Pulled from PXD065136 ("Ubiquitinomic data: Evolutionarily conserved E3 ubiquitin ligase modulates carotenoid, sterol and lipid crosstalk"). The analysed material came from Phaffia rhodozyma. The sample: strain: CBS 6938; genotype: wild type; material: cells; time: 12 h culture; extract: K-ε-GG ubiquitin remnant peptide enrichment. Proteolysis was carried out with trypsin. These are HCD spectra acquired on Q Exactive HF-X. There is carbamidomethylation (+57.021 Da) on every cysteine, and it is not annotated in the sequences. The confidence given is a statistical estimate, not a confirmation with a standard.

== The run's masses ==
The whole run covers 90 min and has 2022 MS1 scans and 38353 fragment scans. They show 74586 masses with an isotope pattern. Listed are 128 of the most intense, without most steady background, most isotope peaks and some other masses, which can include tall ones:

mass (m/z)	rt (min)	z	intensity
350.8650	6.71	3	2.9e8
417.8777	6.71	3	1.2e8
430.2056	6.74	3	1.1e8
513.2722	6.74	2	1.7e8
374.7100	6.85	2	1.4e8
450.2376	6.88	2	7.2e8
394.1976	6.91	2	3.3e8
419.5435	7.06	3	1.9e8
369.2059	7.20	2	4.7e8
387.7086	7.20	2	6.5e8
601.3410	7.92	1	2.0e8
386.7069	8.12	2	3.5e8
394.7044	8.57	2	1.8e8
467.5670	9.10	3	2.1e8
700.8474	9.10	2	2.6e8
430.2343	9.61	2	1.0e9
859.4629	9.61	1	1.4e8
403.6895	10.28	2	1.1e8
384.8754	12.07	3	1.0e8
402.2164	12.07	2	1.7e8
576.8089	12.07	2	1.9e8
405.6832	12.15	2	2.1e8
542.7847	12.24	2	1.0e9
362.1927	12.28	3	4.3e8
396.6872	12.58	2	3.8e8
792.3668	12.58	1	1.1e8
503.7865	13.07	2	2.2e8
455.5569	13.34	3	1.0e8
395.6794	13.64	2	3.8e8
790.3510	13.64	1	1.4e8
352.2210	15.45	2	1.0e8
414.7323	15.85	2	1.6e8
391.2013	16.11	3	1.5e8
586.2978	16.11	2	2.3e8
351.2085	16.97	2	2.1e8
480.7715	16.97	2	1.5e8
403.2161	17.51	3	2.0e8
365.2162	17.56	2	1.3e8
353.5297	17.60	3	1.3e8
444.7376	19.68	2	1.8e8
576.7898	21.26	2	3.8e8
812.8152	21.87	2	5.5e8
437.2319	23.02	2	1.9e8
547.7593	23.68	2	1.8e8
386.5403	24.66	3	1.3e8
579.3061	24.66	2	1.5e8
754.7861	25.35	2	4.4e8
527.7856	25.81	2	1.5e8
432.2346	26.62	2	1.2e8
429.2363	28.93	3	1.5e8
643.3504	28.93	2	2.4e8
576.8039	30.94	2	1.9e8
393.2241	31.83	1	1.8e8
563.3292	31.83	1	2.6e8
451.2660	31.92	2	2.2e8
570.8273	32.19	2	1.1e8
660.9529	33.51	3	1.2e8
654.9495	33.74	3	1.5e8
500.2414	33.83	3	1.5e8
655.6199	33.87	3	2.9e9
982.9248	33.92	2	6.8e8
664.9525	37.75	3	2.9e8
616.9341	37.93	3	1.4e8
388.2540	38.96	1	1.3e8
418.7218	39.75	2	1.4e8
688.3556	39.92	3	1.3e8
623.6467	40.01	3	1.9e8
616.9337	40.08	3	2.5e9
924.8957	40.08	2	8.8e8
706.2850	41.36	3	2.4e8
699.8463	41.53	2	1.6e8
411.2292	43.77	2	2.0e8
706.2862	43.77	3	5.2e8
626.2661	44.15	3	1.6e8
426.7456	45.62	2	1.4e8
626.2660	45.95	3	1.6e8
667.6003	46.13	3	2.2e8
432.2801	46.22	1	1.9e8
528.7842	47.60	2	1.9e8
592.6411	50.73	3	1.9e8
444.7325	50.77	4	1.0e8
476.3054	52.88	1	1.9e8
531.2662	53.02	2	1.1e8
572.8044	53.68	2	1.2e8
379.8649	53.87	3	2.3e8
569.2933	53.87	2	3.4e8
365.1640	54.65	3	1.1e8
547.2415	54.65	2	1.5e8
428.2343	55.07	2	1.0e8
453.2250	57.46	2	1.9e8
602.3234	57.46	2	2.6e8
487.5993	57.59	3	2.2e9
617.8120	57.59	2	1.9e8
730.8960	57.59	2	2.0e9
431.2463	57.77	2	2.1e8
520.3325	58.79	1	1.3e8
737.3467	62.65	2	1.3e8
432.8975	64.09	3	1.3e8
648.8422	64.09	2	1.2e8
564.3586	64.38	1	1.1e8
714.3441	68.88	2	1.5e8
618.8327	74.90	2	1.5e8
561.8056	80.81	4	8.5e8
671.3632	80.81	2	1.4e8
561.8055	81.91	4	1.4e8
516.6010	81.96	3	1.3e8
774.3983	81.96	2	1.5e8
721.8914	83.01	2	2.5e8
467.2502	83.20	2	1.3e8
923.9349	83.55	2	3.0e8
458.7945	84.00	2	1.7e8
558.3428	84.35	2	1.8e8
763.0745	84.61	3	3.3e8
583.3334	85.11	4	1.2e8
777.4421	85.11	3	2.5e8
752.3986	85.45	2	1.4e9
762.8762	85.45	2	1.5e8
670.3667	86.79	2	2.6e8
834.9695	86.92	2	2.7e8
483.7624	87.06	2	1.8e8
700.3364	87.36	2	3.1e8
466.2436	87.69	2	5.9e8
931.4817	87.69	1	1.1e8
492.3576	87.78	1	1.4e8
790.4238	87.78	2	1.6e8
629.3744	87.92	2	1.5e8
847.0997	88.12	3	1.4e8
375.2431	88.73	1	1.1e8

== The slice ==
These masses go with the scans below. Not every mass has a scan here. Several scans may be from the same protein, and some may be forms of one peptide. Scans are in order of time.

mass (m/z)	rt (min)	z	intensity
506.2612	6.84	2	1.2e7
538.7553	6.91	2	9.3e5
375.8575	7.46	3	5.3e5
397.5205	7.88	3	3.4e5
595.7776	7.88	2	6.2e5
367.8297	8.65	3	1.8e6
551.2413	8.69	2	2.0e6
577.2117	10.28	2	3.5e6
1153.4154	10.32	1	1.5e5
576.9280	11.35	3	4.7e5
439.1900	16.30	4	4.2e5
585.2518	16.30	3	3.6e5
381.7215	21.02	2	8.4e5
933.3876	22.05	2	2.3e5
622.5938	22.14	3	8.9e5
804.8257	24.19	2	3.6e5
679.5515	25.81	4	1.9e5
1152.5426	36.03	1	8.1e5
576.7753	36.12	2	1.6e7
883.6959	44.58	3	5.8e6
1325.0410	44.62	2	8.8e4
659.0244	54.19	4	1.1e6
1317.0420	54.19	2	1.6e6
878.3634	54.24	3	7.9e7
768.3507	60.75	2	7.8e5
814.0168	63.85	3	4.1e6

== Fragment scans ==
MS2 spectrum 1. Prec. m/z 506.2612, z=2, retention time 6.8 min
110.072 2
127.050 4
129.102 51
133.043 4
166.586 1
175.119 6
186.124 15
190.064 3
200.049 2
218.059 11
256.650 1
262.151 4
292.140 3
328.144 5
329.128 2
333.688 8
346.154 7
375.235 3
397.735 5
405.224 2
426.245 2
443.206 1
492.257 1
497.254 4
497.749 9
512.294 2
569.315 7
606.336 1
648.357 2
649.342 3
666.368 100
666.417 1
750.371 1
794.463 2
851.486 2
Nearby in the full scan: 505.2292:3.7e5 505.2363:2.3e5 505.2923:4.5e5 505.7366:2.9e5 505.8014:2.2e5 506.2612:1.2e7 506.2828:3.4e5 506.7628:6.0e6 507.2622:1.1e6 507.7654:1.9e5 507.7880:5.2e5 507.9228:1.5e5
Fragment matches:
175.119: y1 +R
262.151: y2 +S
375.235: y3 +I
512.294: y4 +H
256.650: y4^2+
569.315: y5 +G
666.368: y6 +P
333.688: y6^2+
794.463: y7 +K
397.735: y7^2+
851.486: y8 +G
426.245: y8^2+
218.059: b2 +CG
346.154: b3 +K
443.206: b4 +P
750.371: b7 +GHI
648.357: y6-H2O
649.342: y6-NH3
200.049: b2-H2O
328.144: b3-H2O
329.128: b3-NH3
133.043: a1
190.064: a2
497.254: parent-H2O^2+
497.749: parent-NH3^2+
186.124: internal GK
292.140: internal PGH
405.224: internal PGHI
492.257: internal PGHIS
110.072: Imm-H
Plausible peptides:
#1 CGKPGHISR	99%
Protein: Zinc knuckle domain protein (A0A0F7SHP6, Phaffia rhodozyma)

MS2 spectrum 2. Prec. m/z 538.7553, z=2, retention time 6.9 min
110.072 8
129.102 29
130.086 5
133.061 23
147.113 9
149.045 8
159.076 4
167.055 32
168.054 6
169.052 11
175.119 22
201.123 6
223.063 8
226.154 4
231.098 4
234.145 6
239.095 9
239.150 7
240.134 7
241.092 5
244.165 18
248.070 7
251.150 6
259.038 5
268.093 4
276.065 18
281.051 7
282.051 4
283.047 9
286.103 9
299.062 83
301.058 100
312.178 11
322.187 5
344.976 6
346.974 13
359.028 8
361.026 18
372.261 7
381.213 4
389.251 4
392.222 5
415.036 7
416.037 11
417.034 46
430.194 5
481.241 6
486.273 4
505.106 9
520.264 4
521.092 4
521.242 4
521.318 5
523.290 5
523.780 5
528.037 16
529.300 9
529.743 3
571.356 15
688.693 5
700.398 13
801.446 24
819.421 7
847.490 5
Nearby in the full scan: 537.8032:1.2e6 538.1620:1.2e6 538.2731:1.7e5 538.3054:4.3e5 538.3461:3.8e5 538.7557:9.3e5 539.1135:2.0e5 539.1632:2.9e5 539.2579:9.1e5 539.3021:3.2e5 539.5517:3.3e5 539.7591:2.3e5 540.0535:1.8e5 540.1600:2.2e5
Fragment matches:
147.113: y1 +K
244.165: y2 +P
372.261: y3 +K
571.356: y5 +AQ
700.398: y6 +E
801.446: y7 +T
481.241: y8^2+ +C
276.065: b2 +DC
129.102: y1-H2O
130.086: y1-NH3
226.154: y2-H2O
392.222: y7-H2O^2+
248.070: a2
Plausible peptides:
#1 DCTEAQKPK	99%
Protein: Zinc knuckle domain protein (A0A0F7SHP6, Phaffia rhodozyma)

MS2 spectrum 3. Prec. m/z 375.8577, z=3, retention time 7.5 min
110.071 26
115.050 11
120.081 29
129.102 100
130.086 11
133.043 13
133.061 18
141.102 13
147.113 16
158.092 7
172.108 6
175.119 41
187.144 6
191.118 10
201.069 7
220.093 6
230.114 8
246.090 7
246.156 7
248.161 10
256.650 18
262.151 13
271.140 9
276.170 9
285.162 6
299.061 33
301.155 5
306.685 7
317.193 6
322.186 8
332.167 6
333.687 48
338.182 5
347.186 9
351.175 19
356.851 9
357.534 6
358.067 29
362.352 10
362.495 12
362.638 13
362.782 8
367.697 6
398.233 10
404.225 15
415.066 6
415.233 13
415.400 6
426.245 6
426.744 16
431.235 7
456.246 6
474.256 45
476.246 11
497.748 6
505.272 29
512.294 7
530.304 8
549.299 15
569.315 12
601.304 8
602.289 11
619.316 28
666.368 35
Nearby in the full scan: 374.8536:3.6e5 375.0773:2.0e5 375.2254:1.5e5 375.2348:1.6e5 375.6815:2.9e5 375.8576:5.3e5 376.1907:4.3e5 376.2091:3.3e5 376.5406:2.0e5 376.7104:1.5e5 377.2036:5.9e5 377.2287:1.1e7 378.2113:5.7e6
Compared with scan 1, this peptide measures about 114.04 Da heavier. Recurring here: that scan's y1, y2, y4, y4^2+, y5, y6 and y6^2+.
Fragment matches:
175.119: y1 +R
262.151: y2 +S
512.294: y4 +HI
256.650: y4^2+
569.315: y5 +G
285.162: y5^2+
666.368: y6 +P
333.687: y6^2+
158.092: y1-NH3
133.043: a1
338.182: internal HIS
110.071: Imm-H
Plausible peptides:
#1 CGK(gg)PGHISR	99%
Protein: Zinc knuckle domain protein (A0A0F7SHP6, Phaffia rhodozyma)

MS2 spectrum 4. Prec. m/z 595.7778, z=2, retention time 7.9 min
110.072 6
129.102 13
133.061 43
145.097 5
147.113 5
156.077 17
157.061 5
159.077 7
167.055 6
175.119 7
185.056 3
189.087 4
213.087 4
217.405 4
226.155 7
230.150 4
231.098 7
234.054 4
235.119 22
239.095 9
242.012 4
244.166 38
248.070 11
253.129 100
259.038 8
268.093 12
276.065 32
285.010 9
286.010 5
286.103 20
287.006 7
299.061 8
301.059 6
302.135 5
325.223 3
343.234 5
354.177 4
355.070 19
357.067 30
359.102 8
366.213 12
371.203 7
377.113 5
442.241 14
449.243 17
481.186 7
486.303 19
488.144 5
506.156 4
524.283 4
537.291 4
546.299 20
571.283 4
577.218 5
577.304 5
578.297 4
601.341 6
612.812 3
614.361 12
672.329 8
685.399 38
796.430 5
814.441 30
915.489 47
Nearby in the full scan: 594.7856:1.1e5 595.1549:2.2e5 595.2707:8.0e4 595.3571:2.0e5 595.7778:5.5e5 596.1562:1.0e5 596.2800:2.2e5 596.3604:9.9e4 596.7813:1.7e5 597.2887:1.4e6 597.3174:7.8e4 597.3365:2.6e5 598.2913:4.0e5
Relative to scan 2, this peptide measures about 114.04 Da heavier. The peaks in common include scan 2's b2, y1 and y2. Shifted by that mass: scan 2's y3 to 486.303, y5 to 685.399, y6 to 814.441, y7 to 915.489.
Fragment matches:
147.113: y1 +K
244.166: y2 +P
486.303: y3 +K(gg)
614.361: y4 +Q
685.399: y5 +A
814.441: y6 +E
915.489: y7 +T
276.065: b2 +DC
377.113: b3 +T
506.156: b4 +E
129.102: y1-H2O
226.155: y2-H2O
796.430: y6-H2O
449.243: y7-H2O^2+
359.102: b3-H2O
488.144: b4-H2O
248.070: a2
302.135: internal TEA
442.241: internal AQK(gg)
571.283: internal EAQK(gg)
Plausible peptides:
#1 DCTEAQK(gg)PK	99%
Protein: Zinc knuckle domain protein (A0A0F7SHP6, Phaffia rhodozyma)

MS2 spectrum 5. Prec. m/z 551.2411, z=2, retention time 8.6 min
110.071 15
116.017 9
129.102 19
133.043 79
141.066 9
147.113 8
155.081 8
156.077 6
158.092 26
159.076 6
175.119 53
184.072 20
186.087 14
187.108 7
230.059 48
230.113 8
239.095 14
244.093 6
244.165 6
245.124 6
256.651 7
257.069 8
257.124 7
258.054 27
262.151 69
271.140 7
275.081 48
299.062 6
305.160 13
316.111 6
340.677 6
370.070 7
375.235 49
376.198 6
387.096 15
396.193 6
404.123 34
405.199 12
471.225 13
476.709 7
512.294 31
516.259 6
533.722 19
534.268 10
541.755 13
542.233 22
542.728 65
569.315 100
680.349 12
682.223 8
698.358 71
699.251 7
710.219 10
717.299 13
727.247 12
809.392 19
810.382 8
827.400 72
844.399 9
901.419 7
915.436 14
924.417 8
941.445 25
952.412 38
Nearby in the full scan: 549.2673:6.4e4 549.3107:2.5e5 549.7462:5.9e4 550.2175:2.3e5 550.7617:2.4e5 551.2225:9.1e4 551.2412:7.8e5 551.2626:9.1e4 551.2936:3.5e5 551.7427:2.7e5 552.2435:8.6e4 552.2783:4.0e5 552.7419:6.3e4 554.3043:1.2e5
Fragment matches:
175.119: y1 +R
262.151: y2 +S
375.235: y3 +I
512.294: y4 +H
256.651: y4^2+
569.315: y5 +G
698.358: y6 +E
827.400: y7 +E
941.445: y8 +N
471.225: y8^2+
275.081: b2 +CN
404.123: b3 +E
727.247: b6 +EGH
158.092: y1-NH3
245.124: y2-NH3
680.349: y6-H2O
340.677: y6-H2O^2+
809.392: y7-H2O
810.382: y7-NH3
405.199: y7-H2O^2+
924.417: y8-NH3
257.069: b2-H2O
258.054: b2-NH3
387.096: b3-NH3
710.219: b6-NH3
133.043: a1
699.251: a6
542.233: parent-H2O^2+
542.728: parent-NH3^2+
244.093: internal NE
316.111: internal EEG
110.071: Imm-H
Plausible peptides:
#1 CNEEGHISR	99%
Protein: Zinc knuckle domain protein (A0A0F7SHP6, Phaffia rhodozyma)

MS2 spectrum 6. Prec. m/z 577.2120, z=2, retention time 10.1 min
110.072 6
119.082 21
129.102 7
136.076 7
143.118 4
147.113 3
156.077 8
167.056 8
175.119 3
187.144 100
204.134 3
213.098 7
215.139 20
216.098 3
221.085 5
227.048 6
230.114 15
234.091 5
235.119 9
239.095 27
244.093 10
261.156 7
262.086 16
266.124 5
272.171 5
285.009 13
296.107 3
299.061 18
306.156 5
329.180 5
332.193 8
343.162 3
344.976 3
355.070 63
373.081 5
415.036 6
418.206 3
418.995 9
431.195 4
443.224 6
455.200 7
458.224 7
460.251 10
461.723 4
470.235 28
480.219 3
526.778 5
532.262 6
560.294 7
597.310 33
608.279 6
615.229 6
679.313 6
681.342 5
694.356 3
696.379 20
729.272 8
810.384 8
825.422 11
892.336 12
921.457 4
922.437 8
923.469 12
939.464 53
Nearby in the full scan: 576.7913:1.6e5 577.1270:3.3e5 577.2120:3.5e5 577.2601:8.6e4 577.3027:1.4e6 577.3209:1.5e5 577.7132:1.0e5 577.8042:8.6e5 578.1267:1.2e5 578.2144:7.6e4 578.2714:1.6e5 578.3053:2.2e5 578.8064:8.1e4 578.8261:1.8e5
Fragment matches:
156.077: y1 +H
213.098: y2 +G
455.200: y5 +GGQ
615.229: y6 +C
729.272: y7 +N
892.336: y8 +Y
262.086: b2 +TC
234.091: a2
110.072: Imm-H
136.076: Imm-Y
Plausible peptides:
#1 TCYNCGGQGH	90%
Protein: Zinc knuckle domain protein (A0A0F7SHP6, Phaffia rhodozyma)

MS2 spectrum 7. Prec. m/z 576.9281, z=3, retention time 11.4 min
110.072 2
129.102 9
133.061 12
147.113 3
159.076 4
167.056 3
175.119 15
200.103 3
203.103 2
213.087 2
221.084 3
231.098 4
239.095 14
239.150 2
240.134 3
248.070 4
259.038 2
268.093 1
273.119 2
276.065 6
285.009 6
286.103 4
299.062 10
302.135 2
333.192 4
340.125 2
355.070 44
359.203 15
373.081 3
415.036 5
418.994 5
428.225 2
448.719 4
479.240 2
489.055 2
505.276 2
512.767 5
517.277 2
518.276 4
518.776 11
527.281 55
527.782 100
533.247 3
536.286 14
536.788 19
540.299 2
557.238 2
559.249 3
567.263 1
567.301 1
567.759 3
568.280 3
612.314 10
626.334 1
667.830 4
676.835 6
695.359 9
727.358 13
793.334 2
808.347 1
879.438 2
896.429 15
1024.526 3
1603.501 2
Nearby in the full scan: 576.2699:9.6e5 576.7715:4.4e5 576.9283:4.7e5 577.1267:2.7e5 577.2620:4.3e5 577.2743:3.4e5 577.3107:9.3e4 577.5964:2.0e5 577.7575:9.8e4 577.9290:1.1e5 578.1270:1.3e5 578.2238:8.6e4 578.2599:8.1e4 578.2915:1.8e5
Compared with scan 4, this peptide measures about 538.22 Da heavier. The peaks in common include scan 4's b2 and y1. Moved by the same mass: scan 4's y3 to 1024.526 (y7 here).
Fragment matches:
147.113: y1 +K
557.238: y4 +SCY
896.429: y6 +PK(gg)
448.719: y6^2+
1024.526: y7 +K
512.767: y7^2+
612.314: y9^2+ +AQ
676.835: y10^2+ +E
727.358: y11^2+ +T
276.065: b2 +DC
129.102: y1-H2O
568.280: y8-NH3^2+
667.830: y10-H2O^2+
248.070: a2
Plausible peptides:
#1 DCTEAQKPK(gg)SCYK	99%
Protein: Zinc knuckle domain protein (A0A0F7SHP6, Phaffia rhodozyma)

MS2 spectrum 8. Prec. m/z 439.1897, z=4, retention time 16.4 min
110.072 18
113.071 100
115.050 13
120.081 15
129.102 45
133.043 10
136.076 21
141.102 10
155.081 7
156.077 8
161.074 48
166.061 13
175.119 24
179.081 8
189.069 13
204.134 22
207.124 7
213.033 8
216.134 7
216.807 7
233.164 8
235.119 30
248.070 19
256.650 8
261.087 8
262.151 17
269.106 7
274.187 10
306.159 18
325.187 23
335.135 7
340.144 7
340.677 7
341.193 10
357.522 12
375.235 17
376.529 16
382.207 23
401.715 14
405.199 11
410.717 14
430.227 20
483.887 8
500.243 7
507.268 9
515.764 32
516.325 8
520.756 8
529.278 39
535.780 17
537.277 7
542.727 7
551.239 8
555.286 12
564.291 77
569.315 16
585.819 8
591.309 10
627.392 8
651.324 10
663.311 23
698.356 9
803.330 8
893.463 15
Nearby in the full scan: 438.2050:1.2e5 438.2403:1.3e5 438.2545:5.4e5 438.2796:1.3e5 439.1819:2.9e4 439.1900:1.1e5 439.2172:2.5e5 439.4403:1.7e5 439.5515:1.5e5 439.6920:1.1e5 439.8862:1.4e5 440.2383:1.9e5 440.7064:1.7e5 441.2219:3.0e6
Against scan 5, this peptide measures about 652.26 Da heavier. Recurring here: scan 5's y1, y2, y3, y4^2+, y5 and y6.
Fragment matches:
175.119: y1 +R
262.151: y2 +S
375.235: y3 +I
256.650: y4^2+ +H
569.315: y5 +G
698.356: y6 +E
551.239: y9^2+ +CNE
248.070: b2 +SC
340.677: y6-H2O^2+
405.199: y7-H2O^2+
542.727: y9-NH3^2+
110.072: Imm-H
133.043: Imm-C(cam)
136.076: Imm-Y
Plausible peptides:
#1 SCYK(gg)CNEEGHISR	99%
Protein: Zinc knuckle domain protein (A0A0F7SHP6, Phaffia rhodozyma)

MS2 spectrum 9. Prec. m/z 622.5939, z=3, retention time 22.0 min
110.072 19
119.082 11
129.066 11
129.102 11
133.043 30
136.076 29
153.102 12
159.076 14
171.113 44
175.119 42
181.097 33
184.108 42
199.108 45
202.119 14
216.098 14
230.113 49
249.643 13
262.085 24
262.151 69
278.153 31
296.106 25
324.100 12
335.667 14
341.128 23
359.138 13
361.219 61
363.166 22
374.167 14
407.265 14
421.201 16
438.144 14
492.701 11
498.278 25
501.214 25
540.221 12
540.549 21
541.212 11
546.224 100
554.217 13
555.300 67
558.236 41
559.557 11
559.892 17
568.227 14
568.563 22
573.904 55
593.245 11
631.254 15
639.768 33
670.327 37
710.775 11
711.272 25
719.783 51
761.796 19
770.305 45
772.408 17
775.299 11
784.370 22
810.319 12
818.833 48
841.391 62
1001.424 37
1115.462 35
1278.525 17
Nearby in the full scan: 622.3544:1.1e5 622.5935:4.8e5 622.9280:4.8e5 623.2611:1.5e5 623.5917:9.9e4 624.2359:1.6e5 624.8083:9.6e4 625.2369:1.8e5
Fragment matches:
175.119: y1 +R
262.151: y2 +S
361.219: y3 +V
498.278: y4 +H
249.643: y4^2+
555.300: y5 +G
278.153: y5^2+
670.327: y6 +D
335.667: y6^2+
784.370: y7 +N
841.391: y8 +G
421.201: y8^2+
1001.424: y9 +C
501.214: y9^2+
1115.462: y10 +N
558.236: y10^2+
1278.525: y11 +Y
639.768: y11^2+
719.783: y12^2+ +C
770.305: y13^2+ +T
818.833: y14^2+ +P
546.224: y14^3+
129.066: b2 +AG
230.113: b3 +T
492.701: y9-NH3^2+
631.254: y11-NH3^2+
710.775: y12-H2O^2+
711.272: y12-NH3^2+
761.796: y13-NH3^2+
810.319: y14-NH3^2+
202.119: a3
159.076: internal GT
171.113: internal TP-CO
181.097: internal TP-H2O
199.108: internal TP
262.085: internal TC
296.106: internal CY-CO
324.100: internal CY
341.128: internal PTC-H2O
359.138: internal PTC
438.144: internal CYN
110.072: Imm-H
133.043: Imm-C(cam)
136.076: Imm-Y
Plausible peptides:
#1 AGTPTCYNCGNDGHVSR	99%
Protein: Zinc knuckle domain protein (A0A0F7SHP6, Phaffia rhodozyma)

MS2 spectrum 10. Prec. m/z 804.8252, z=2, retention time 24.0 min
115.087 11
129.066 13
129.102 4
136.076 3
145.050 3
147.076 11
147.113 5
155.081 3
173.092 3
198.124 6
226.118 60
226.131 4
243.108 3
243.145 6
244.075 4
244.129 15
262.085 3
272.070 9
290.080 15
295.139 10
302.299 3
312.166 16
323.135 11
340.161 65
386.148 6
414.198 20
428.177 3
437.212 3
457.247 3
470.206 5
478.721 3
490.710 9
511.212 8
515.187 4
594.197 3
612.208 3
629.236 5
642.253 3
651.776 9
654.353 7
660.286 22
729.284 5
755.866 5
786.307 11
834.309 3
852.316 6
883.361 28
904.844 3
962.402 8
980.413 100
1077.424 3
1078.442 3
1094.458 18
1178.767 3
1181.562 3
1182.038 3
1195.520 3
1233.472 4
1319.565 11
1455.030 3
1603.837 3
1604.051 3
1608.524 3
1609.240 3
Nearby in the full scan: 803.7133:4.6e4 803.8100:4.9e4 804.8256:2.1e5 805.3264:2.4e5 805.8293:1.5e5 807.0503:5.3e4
Fragment matches:
147.113: y1 +K
470.206: y3 +CY
642.253: y5 +GD
729.284: y6 +S
786.307: y7 +G
883.361: y8 +P
980.413: y9 +P
490.710: y9^2+
1094.458: y10 +N
1319.565: y12 +PQ
660.286: y12^2+
290.080: b2 +EC
515.187: b4 +PQ
629.236: b5 +N
129.102: y1-H2O
962.402: y9-H2O
1077.424: y10-NH3
651.776: y12-NH3^2+
272.070: b2-H2O
612.208: b5-NH3
262.085: a2
155.081: internal PG
198.124: internal PQ-CO
226.118: internal PQ
243.108: internal QN
340.161: internal PQN
386.148: internal CPQ
437.212: internal PQNP
511.212: internal PPGSGD
136.076: Imm-Y
Plausible peptides:
#1 ECPQNPPGSGDCYK	99%
Protein: Zinc knuckle domain protein (A0A0F7SHP6, Phaffia rhodozyma)

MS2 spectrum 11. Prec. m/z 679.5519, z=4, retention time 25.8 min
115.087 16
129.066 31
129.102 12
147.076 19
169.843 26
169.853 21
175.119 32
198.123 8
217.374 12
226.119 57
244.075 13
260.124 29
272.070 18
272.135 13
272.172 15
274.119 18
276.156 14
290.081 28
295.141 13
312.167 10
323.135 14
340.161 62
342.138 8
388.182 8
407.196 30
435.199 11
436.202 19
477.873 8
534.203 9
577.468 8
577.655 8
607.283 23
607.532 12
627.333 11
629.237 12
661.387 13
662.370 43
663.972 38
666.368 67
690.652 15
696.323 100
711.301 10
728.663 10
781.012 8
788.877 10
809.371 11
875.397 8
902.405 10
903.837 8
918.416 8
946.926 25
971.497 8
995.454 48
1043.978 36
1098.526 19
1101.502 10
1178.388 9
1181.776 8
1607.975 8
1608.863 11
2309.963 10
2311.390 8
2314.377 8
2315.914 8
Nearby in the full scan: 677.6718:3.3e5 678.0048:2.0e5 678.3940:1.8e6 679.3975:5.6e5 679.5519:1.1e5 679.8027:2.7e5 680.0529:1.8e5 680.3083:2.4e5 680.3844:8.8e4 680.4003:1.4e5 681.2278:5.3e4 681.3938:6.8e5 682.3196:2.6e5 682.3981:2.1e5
Against scan 10, this peptide measures about 1106.54 Da heavier. Shared peaks include scan 10's b2 and b5. Shifted by that mass, divided by the ion's charge: scan 10's y9^2+ to 1043.978 (y18^2+ here).
Fragment matches:
175.119: y1 +R
666.368: y6
627.333: y10^2+
788.877: y12^2+ +CY
918.416: y15^2+ +SGD
946.926: y16^2+ +G
995.454: y17^2+ +P
663.972: y17^3+
1043.978: y18^2+ +P
696.323: y18^3+
809.371: y21^3+ +PQN
607.283: y21^4+
290.081: b2 +EC
629.237: b5 +PQN
276.156: y5-H2O^2+
272.070: b2-H2O
340.161: internal PQN
607.532: y21^4+ 13C
Plausible peptides:
#1 ECPQNPPGSGDCYK(gg)CGKPGHISR	55%
#2 ECPQNPPGSGDCYKCGK(gg)PGHISR	35%
Localization is not certain.
Protein: Zinc knuckle domain protein (A0A0F7SHP6, Phaffia rhodozyma)

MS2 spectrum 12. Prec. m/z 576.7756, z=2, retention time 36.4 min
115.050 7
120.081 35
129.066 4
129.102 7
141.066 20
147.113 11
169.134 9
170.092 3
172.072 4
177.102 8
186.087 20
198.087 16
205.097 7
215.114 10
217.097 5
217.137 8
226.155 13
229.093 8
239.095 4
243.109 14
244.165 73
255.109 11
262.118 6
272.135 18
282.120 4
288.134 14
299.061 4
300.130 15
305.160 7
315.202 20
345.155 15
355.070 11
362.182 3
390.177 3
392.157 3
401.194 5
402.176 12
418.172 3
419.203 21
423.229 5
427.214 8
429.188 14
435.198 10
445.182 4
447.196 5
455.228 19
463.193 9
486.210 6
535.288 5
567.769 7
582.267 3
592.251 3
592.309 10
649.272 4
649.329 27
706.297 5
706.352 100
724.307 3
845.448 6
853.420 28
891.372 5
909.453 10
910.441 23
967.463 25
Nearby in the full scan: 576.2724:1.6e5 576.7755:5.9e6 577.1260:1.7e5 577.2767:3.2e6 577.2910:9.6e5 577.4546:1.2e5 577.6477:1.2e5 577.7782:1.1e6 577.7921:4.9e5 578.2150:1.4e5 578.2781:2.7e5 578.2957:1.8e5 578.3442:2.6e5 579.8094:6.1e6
Fragment matches:
147.113: y1 +K
244.165: y2 +P
315.202: y3 +A
535.288: y5 +GY
592.309: y6 +G
649.329: y7 +G
706.352: y8 +G
853.420: y9 +F
427.214: y9^2+
910.441: y10 +G
967.463: y11 +G
115.050: b2 +GG
186.087: b3 +A
243.109: b4 +G
300.130: b5 +G
447.196: b6 +F
129.102: y1-H2O
226.155: y2-H2O
282.120: b5-H2O
429.188: b6-H2O
486.210: b7-H2O
891.372: b12-H2O
215.114: a4
272.135: a5
419.203: a6
567.769: parent-H2O^2+
129.066: internal GA
172.072: internal GGG
177.102: internal GF-CO
205.097: internal GF
229.093: internal GGGG
262.118: internal GGF
120.081: Imm-F
Plausible peptides:
#1 GGAGGFGGGGYAPK	99%
Protein: Zinc knuckle domain protein (A0A0F7SHP6, Phaffia rhodozyma)

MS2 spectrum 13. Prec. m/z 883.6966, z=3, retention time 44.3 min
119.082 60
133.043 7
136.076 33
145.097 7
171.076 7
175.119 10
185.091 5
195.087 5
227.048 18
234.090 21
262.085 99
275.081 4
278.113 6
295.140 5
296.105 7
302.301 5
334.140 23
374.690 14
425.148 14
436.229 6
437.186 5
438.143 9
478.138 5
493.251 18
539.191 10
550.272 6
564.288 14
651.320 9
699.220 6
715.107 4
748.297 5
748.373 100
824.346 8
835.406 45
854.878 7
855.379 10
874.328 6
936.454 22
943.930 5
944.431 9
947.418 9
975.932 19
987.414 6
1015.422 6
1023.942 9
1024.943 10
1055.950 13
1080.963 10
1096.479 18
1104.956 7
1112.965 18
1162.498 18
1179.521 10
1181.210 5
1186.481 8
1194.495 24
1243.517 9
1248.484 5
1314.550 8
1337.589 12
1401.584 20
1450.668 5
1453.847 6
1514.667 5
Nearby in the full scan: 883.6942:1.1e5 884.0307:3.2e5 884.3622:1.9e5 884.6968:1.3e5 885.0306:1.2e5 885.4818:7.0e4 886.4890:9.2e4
Fragment matches:
175.119: y1 +R
436.229: y4 +GGF
493.251: y5 +G
564.288: y6 +A
651.320: y7 +S
748.373: y8 +P
374.690: y8^2+
835.406: y9 +S
936.454: y10 +T
1096.479: y11 +C
1243.517: y12 +M(ox)
1314.550: y13 +A
1401.584: y14 +S
1514.667: y15 +I
854.878: y17^2+ +GH
947.418: y19^2+ +GQ
975.932: y20^2+ +G
1055.950: y21^2+ +C
1112.965: y22^2+ +N
1194.495: y23^2+ +Y
262.085: b2 +TC
425.148: b3 +Y
539.191: b4 +N
699.220: b5 +C
1248.484: b11
1179.521: y12-CH4SO
1337.589: y14-CH4SO
1450.668: y15-CH4SO
943.930: y20-CH4SO^2+
1023.942: y21-CH4SO^2+
1080.963: y22-CH4SO^2+
1162.498: y23-CH4SO^2+
234.090: a2
185.091: internal SP
195.087: internal GH
275.081: internal NC
278.113: internal YN
438.143: internal CYN
133.043: Imm-C(cam)
136.076: Imm-Y
855.379: y17^2+ 13C
944.431: y20-CH4SO^2+ 13C
Plausible peptides:
#1 TCYNCGGQGHISAM(ox)CTSPSAGGGFR	99%
Protein: Zinc knuckle domain protein (A0A0F7SHP6, Phaffia rhodozyma)

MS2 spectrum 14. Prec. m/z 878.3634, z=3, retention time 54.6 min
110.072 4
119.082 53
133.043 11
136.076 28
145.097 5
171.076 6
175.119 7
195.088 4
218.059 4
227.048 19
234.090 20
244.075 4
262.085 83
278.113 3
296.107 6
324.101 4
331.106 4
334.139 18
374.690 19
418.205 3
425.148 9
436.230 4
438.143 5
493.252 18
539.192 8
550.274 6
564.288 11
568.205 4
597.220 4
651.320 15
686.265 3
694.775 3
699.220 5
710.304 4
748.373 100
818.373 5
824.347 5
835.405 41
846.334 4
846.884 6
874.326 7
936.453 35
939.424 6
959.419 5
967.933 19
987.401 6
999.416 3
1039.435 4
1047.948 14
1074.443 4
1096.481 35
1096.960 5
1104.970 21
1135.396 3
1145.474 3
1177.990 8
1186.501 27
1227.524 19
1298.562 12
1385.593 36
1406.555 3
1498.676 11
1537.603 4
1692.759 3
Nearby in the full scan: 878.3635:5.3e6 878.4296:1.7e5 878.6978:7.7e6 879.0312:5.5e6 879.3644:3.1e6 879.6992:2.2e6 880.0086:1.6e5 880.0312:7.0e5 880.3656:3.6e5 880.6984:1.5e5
Against scan 13, this peptide measures about 16.00 Da lighter. Shared peaks include scan 13's y5, y6, y7, y8, y8^2+, y9, y10 and y11. Moved by the same mass, divided by the ion's charge: scan 13's y12 to 1227.524, y13 to 1298.562, y14 to 1385.593, y15 to 1498.676, y17^2+ to 846.884.
Fragment matches:
175.119: y1 +R
436.230: y4 +GGF
493.252: y5 +G
564.288: y6 +A
651.320: y7 +S
748.373: y8 +P
374.690: y8^2+
835.405: y9 +S
418.205: y9^2+
936.453: y10 +T
1096.481: y11 +C
1227.524: y12 +M
1298.562: y13 +A
1385.593: y14 +S
1498.676: y15 +I
818.373: y16^2+ +H
1692.759: y17 +G
846.884: y17^2+
939.424: y19^2+ +GQ
967.933: y20^2+ +G
1047.948: y21^2+ +C
1104.970: y22^2+ +N
1186.501: y23^2+ +Y
262.085: b2 +TC
425.148: b3 +Y
539.192: b4 +N
699.220: b5 +C
1135.396: b10
568.205: b10^2+
1406.555: b13 +ISA
1537.603: b14 +M
959.419: y20-NH3^2+
1039.435: y21-NH3^2+
1177.990: y23-NH3^2+
244.075: b2-H2O
694.775: b13-H2O^2+
234.090: a2
195.088: internal GH
218.059: internal CG
278.113: internal YN
296.107: internal CY-CO
324.101: internal CY
438.143: internal CYN
110.072: Imm-H
133.043: Imm-C(cam)
136.076: Imm-Y
Plausible peptides:
#1 TCYNCGGQGHISAMCTSPSAGGGFR	99%
Protein: Zinc knuckle domain protein (A0A0F7SHP6, Phaffia rhodozyma)

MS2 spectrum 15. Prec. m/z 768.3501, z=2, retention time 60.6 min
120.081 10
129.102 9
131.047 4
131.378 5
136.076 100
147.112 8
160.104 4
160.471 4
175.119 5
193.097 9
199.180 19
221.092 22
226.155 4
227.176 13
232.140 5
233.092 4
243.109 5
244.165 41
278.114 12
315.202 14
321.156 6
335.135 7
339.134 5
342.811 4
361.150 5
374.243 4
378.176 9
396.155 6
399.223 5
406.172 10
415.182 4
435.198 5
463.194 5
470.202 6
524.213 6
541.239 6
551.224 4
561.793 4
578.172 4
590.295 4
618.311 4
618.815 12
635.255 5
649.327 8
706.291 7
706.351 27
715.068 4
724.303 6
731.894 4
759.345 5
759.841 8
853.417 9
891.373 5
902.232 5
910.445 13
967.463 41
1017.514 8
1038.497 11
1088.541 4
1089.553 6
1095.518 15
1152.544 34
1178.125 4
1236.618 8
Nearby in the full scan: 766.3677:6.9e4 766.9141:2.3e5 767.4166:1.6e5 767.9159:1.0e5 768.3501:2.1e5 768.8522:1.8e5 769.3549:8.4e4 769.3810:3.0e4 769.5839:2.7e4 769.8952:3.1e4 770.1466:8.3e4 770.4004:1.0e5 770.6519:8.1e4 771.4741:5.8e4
Compared with scan 12, this peptide measures about 383.15 Da heavier. The peaks in common include scan 12's y1, y2, y3, y7, y8, y9, y10 and y11.
Fragment matches:
147.112: y1 +K
244.165: y2 +P
315.202: y3 +A
649.327: y7
706.351: y8 +G
853.417: y9 +F
910.445: y10 +G
967.463: y11 +G
1038.497: y12 +A
1095.518: y13 +G
1152.544: y14 +G
221.092: b2 +YG
129.102: y1-H2O
226.155: y2-H2O
551.224: b6-H2O
193.097: a2
759.345: parent-H2O^2+
759.841: parent-NH3^2+
243.109: internal GGAG
278.114: internal GYG
335.135: internal GYGG
120.081: Imm-F
136.076: Imm-Y
Plausible peptides:
#1 YGYGGAGGFGGGGYAPK	99%
Protein: Zinc knuckle domain protein (A0A0F7SHP6, Phaffia rhodozyma)

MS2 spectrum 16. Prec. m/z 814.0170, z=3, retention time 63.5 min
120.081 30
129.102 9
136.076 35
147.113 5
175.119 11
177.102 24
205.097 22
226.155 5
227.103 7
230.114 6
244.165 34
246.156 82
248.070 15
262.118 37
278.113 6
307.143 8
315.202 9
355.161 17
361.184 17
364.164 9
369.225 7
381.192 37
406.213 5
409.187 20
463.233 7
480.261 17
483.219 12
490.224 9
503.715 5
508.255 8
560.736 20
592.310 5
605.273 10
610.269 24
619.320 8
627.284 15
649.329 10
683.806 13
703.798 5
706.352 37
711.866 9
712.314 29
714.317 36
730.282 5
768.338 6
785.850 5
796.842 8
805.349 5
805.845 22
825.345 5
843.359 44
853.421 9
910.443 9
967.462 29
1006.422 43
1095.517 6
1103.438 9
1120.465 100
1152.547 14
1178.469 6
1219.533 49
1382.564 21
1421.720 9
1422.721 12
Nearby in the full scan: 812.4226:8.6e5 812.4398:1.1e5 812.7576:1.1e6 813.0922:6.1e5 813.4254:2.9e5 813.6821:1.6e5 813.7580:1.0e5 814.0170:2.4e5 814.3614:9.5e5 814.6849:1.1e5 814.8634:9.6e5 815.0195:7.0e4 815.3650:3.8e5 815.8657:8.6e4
Fragment matches:
147.113: y1 +K
244.165: y2 +P
315.202: y3 +A
592.310: y6 +GGY
649.329: y7 +G
706.352: y8 +G
853.421: y9 +F
910.443: y10 +G
967.462: y11 +G
1095.517: y13 +GA
1152.547: y14 +G
248.070: b2 +SC
730.282: b6
129.102: y1-H2O
226.155: y2-H2O
262.118: internal GGF
278.113: internal GYG
355.161: internal PEQ
483.219: internal PEQQ
120.081: Imm-F
136.076: Imm-Y
Plausible peptides:
#1 SCPEQQSSYGYGGAGGFGGGGYAPK at M+1	99%
Protein: Zinc knuckle domain protein (A0A0F7SHP6, Phaffia rhodozyma)

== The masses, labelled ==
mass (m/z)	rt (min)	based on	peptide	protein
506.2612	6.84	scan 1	CGKPGHISR	Zinc knuckle domain protein (A0A0F7SHP6)
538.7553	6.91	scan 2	DCTEAQKPK	Zinc knuckle domain protein (A0A0F7SHP6)
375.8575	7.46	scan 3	CGK(gg)PGHISR	Zinc knuckle domain protein (A0A0F7SHP6)
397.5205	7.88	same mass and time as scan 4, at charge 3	DCTEAQK(gg)PK	Zinc knuckle domain protein (A0A0F7SHP6)
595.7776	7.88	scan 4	DCTEAQK(gg)PK	Zinc knuckle domain protein (A0A0F7SHP6)
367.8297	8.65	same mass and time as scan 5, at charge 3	CNEEGHISR	Zinc knuckle domain protein (A0A0F7SHP6)
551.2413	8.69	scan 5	CNEEGHISR	Zinc knuckle domain protein (A0A0F7SHP6)
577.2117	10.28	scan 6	TCYNCGGQGH	Zinc knuckle domain protein (A0A0F7SHP6)
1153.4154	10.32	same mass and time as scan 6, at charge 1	TCYNCGGQGH	Zinc knuckle domain protein (A0A0F7SHP6)
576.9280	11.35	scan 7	DCTEAQKPK(gg)SCYK	Zinc knuckle domain protein (A0A0F7SHP6)
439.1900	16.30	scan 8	SCYK(gg)CNEEGHISR	Zinc knuckle domain protein (A0A0F7SHP6)
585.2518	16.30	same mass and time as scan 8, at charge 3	SCYK(gg)CNEEGHISR	Zinc knuckle domain protein (A0A0F7SHP6)
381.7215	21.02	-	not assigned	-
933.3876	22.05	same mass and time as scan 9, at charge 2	AGTPTCYNCGNDGHVSR	Zinc knuckle domain protein (A0A0F7SHP6)
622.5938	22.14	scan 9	AGTPTCYNCGNDGHVSR	Zinc knuckle domain protein (A0A0F7SHP6)
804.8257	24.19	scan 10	ECPQNPPGSGDCYK	Zinc knuckle domain protein (A0A0F7SHP6)
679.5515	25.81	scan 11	ECPQNPPGSGDCYK(gg)CGKPGHISR (site uncertain)	Zinc knuckle domain protein (A0A0F7SHP6)
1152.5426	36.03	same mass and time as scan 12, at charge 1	GGAGGFGGGGYAPK	Zinc knuckle domain protein (A0A0F7SHP6)
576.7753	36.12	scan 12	GGAGGFGGGGYAPK	Zinc knuckle domain protein (A0A0F7SHP6)
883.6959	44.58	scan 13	TCYNCGGQGHISAM(ox)CTSPSAGGGFR	Zinc knuckle domain protein (A0A0F7SHP6)
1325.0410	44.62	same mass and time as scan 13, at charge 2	TCYNCGGQGHISAM(ox)CTSPSAGGGFR	Zinc knuckle domain protein (A0A0F7SHP6)
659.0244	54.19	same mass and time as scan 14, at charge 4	TCYNCGGQGHISAMCTSPSAGGGFR	Zinc knuckle domain protein (A0A0F7SHP6)
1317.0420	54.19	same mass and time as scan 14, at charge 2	TCYNCGGQGHISAMCTSPSAGGGFR	Zinc knuckle domain protein (A0A0F7SHP6)
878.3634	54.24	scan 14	TCYNCGGQGHISAMCTSPSAGGGFR	Zinc knuckle domain protein (A0A0F7SHP6)
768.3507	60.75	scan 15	YGYGGAGGFGGGGYAPK	Zinc knuckle domain protein (A0A0F7SHP6)
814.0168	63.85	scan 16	SCPEQQSSYGYGGAGGFGGGGYAPK at M+1	Zinc knuckle domain protein (A0A0F7SHP6)

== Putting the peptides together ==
- Scans 1, 2, 3, 4, 5, 6, 7, 8, 9, 10, 11, 12, 13, 14, 15 and 16: 13 peptides of Zinc knuckle domain protein (A0A0F7SHP6, Phaffia rhodozyma). These scans cover residues 20-131 of its 187 residues.